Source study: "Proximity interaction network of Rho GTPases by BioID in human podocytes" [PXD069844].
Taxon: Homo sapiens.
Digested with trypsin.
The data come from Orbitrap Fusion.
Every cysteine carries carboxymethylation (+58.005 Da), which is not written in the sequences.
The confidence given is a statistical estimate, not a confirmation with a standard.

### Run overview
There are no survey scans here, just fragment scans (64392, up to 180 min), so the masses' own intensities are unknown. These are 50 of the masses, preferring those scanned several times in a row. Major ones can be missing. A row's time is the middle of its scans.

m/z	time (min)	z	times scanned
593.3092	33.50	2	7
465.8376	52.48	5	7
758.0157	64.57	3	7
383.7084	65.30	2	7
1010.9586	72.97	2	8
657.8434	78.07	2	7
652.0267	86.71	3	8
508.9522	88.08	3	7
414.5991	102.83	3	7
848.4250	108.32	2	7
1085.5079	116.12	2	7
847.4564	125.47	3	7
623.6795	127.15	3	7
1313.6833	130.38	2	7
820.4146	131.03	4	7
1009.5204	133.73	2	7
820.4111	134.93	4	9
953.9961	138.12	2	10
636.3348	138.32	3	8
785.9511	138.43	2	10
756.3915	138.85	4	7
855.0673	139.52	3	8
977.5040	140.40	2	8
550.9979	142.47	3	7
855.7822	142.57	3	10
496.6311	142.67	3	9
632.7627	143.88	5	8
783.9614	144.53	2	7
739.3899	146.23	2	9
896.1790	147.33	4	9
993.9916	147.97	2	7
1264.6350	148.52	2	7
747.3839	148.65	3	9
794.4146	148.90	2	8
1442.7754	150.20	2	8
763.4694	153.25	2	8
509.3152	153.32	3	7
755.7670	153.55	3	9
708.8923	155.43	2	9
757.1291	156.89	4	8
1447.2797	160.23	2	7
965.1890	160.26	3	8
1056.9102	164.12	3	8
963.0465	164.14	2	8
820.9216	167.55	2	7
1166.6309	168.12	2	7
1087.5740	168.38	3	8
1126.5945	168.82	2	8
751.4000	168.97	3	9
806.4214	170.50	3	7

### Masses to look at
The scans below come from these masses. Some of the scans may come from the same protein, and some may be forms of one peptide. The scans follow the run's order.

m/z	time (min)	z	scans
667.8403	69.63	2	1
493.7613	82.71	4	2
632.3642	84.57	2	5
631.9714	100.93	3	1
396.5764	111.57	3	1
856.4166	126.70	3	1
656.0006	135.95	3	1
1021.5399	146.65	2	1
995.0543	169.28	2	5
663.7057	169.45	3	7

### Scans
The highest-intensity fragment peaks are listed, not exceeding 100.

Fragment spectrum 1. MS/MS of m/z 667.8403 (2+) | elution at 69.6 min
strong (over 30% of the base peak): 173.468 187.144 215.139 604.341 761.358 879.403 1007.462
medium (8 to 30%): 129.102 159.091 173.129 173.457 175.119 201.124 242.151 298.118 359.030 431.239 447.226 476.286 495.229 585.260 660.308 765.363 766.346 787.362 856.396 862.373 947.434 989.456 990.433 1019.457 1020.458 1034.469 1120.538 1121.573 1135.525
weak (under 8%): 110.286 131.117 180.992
Ranking: {"TLIQNCGASTIR": "99%"}
From: T-complex protein 1 subunit gamma (CCT3, P49368)
Interpreted peaks:
- y8, 879.403
- b2, 215.139
- a2, 187.144
- y9, 1007.462
- y6, 604.341
- y9-NH3, 990.433
- y7, 765.363
- y9-H2O(2+), 495.229
- y10, 1120.538
- int IQ, 242.151
- y9-H2O, 989.456
- y1, 175.119
- y4, 476.286
- y8-NH3, 862.373
Probably co-isolated: SLTSWTNDQGAR [z=2] - b2 201.124, y4 431.239, y6 660.308, y7 761.358, y8 947.434, y9 1034.469

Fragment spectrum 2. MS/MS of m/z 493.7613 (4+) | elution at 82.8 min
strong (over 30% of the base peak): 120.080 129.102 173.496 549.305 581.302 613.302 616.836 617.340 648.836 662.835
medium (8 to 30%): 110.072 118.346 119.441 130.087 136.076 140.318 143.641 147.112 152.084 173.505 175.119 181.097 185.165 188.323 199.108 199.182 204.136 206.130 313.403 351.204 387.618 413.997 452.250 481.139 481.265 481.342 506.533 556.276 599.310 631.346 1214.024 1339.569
Ranking: {"M(+15.99)QYNRRFVNVVPTFGK": "99%"}
From: Ubiquitin-like FUBI-ribosomal protein eS30 fusion protein (FAU, P62861)
Interpreted peaks:
- b9(2+), 613.302
- y5, 549.305
- b10(2+), 662.835
- y1-H2O, 129.102
- imm F, 120.080
- y4, 452.250
- imm Y, 136.076
- y3, 351.204
- y6-NH3, 631.346
- b8(2+), 556.276
- y1-NH3, 130.087
- y1, 147.112
- y2, 204.136

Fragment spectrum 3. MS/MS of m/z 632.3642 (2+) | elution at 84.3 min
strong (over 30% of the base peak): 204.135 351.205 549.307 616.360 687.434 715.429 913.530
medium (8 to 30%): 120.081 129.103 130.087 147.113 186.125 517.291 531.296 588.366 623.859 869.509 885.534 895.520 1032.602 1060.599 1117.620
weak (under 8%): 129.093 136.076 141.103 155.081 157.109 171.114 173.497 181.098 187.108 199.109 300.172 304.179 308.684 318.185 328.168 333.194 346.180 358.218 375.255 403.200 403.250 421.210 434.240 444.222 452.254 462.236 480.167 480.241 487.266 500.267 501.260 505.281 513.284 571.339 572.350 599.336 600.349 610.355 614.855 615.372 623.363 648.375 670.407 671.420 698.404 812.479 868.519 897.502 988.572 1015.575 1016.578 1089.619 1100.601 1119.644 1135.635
Compared with scan 2, the neutral mass is about 708.30 Da lighter. Recurring here: scan 2's y1, y2, y3, y4 and y5. Moved by the same mass, divided by the ion's charge: that scan's b10(2+) to 308.684 (b5(2+) here).
Ranking: {"RFVNVVPTFGK": "99%"}
From: Ubiquitin-like FUBI-ribosomal protein eS30 fusion protein (FAU, P62861)
Interpreted peaks:
- b6, 715.429
- y5, 549.307
- a6, 687.434
- y2, 204.135
- b5, 616.360
- y3, 351.205
- b8, 913.530
- imm F, 120.081
- a9, 1032.602
- y1-H2O, 129.103
- b9, 1060.599
- y1, 147.113
- a5, 588.366
- b10, 1117.620
- b8-H2O, 895.520
- a8, 885.534
- precursor-NH3(2+), 623.859
- y1-NH3, 130.087
- y2-H2O, 186.125
- y5-H2O, 531.296
- b4, 517.291
- int PT-H2O, 181.098
- int PTF-H2O, 328.168
- y4, 452.254
- precursor-H2O(2+), 623.363
- b6-NH3, 698.404
- int PT, 199.109
- y6, 648.375
- b6(2+), 358.218
- y10-H2O, 1089.619
- b5-NH3, 599.336
- int PT-CO, 171.114
- b5(2+), 308.684
- int PTFG, 403.200
- y2-NH3, 187.108
- int PTF, 346.180
- y4-H2O, 434.240
- y3-H2O, 333.194
- b7, 812.479
- b4-NH3, 500.267
- b3, 403.250
- b2, 304.179
- b10-NH3, 1100.601
- b5-NH3(2+), 300.172
- a3, 375.255

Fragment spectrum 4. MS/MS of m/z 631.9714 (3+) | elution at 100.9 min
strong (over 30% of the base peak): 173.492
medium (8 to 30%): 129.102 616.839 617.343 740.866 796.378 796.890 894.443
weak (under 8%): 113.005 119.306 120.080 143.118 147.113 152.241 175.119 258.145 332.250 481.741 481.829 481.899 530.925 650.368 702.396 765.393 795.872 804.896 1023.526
Ranking: {"N(+0.98)GLQSCPIKEDSFLQR": "90%"}
From: Epidermal growth factor receptor (EGFR, P00533)
Interpreted peaks:
- b14(2+), 796.378
- y10(2+) M+1, 617.343
- y7, 894.443
- y12(2+), 740.866
- y10(2+), 616.839
- y6, 765.393
- y5, 650.368
- a3, 258.145
- y13(2+), 804.896
- y1, 175.119
- imm F, 120.080

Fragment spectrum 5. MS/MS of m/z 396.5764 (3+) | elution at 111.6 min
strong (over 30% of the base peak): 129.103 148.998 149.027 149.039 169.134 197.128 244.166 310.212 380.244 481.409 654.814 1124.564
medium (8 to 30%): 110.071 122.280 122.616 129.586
Ranking: {"VPEKKAPPPPK": "60%"}
From: Titin (TTN, Q8WZ42), if the peptide is right
Interpreted peaks:
- a2, 169.134
- b2, 197.128
- y2, 244.166
- y1-H2O, 129.103

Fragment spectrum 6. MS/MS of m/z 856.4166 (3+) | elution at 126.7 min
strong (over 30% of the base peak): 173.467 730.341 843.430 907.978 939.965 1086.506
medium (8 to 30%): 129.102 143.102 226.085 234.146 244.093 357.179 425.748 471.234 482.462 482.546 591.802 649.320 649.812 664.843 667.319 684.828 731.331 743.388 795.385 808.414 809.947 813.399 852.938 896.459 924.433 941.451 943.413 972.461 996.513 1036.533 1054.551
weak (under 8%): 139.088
Ranking: {"EFASHLQQLQDALNELTEEHSK": "99%"}
From: Nuclear mitotic apparatus protein 1 (NUMA1, Q14980)
Interpreted peaks:
- y9, 1086.506
- y6, 730.341
- y7, 843.430
- int QD, 244.093
- b8, 941.451
- b9, 1054.551
- y2, 234.146
- b7, 813.399
- y8, 972.461
- b7-H2O, 795.385
- b10(2+), 591.802
- b8-NH3, 924.433
- b9-H2O, 1036.533
- b6-H2O, 667.319
- b12(2+), 684.828
- b11(2+), 649.320
- b8(2+), 471.234
- int LQD, 357.179
- y1-H2O, 129.102

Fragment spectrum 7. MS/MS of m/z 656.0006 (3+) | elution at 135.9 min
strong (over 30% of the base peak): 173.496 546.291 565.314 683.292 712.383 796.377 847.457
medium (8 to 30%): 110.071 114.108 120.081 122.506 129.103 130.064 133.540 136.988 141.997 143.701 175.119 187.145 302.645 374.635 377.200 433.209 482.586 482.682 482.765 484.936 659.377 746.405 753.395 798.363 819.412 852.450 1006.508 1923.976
Ranking: {"HTQATTLVCQIFGGYLR": "90%"}
From: Ubiquitin carboxyl-terminal hydrolase 42 (USP42, Q9H9J4)
Interpreted peaks:
- y6, 712.383
- y5, 565.314
- b7, 753.395
- y1, 175.119
- imm F, 120.081
- b8, 852.450
- b7(2+), 377.200
- imm H, 110.071
Probably co-isolated: IAAEHCIPLLTSLLEER [z=3] - y3 433.209, y4 546.291, y5 659.377, y6 746.405, y7 847.457, b9 1006.508

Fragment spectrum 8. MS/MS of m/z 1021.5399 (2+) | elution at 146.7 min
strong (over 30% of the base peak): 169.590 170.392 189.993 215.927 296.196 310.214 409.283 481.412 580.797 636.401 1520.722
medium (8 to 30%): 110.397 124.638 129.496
Ranking: {"LPVVIGGLLDVDCSEDVIK": "60%"}
From: Clathrin heavy chain 1 (CLTC, Q00610), if the peptide is right
Interpreted peaks:
- b4, 409.283
- int PVV, 296.196
- b3, 310.214
- y14, 1520.722
- b7, 636.401

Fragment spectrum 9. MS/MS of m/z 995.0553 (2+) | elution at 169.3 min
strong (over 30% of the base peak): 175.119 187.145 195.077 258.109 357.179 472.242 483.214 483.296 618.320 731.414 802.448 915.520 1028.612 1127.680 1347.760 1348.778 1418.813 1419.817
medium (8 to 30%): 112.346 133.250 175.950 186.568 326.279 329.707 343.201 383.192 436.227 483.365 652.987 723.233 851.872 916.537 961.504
Ranking: {"TIQEVAGYVLIALNTVER": "99%"}
From: Epidermal growth factor receptor (EGFR, P00533)
Interpreted peaks:
- y9, 1028.612
- y10, 1127.680
- b4, 472.242
- y7, 802.448
- y13 M+1, 1419.817
- int QE, 258.109
- y13, 1418.813
- y12, 1347.760
- y8, 915.520
- y6, 731.414
- y5, 618.320
- int QEV, 357.179
- y1, 175.119
- a2, 187.145
- b3, 343.201
- b9, 961.504

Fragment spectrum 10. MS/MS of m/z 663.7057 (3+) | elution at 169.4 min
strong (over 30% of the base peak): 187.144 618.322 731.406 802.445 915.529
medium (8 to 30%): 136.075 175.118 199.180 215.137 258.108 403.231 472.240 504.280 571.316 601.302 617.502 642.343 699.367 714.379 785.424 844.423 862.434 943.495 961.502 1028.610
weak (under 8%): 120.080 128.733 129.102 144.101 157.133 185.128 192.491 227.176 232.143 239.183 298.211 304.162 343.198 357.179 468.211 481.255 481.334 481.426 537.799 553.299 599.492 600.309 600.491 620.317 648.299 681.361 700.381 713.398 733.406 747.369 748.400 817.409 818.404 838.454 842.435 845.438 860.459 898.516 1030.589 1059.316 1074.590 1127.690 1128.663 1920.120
The same neutral mass as scan 9, at another charge and at about the same time. The peaks in common include that scan's b9, y1, y5, y6, y7, y8, y9 and y10.
Ranking: {"TIQEVAGYVLIALNTVER": "99%"}
From: Epidermal growth factor receptor (EGFR, P00533)
Interpreted peaks:
- y7, 802.445
- y6, 731.406
- y8, 915.529
- y5, 618.322
- a2, 187.144
- b8, 862.434
- y9, 1028.610
- b9, 961.502
- y4, 504.280
- imm Y, 136.075
- y1, 175.118
- b8-H2O, 844.423
- y6-NH3, 714.379
- b7, 699.367
- int QE, 258.108
- b2, 215.137
- y3, 403.231
- b9-H2O, 943.495
- y5-NH3, 601.302
- int LI-CO, 199.180
- y7-NH3, 785.424
- b5, 571.316
- b4, 472.240
- b6, 642.343
- b3, 343.198
- y2, 304.162
- int QEV, 357.179
- b10, 1074.590
- b7-H2O, 681.361
- b5-H2O, 553.299
- int IA-CO, 157.133
- int IA, 185.128
- y10, 1127.690
- y5-H2O, 600.309
- y6-H2O, 713.398
- int LI, 227.176
- int LIA, 298.211

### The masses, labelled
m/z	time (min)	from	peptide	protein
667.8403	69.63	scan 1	TLIQNCGASTIR	CCT3
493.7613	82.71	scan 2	M(+15.99)QYNRRFVNVVPTFGK	FAU
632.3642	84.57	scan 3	RFVNVVPTFGK	FAU
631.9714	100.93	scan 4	N(+0.98)GLQSCPIKEDSFLQR	EGFR
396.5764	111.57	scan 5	VPEKKAPPPPK (uncertain)	TTN, if the peptide is right
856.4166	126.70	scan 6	EFASHLQQLQDALNELTEEHSK	NUMA1
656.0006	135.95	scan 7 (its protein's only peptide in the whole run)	HTQATTLVCQIFGGYLR	USP42 (rests on one peptide)
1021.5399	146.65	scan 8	LPVVIGGLLDVDCSEDVIK (uncertain)	CLTC, if the peptide is right
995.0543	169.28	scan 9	TIQEVAGYVLIALNTVER	EGFR
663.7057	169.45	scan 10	TIQEVAGYVLIALNTVER	EGFR

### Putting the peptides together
- Scans 2 and 3: 2 peptides of Ubiquitin-like FUBI-ribosomal protein eS30 fusion protein (FAU, P62861). These scans cover residues 110-125 of its 133 residues.
- Scans 4, 9 and 10: 2 peptides of Epidermal growth factor receptor (EGFR, P00533). These scans cover residues 81-98 and 1053-1068 of its 1210 residues.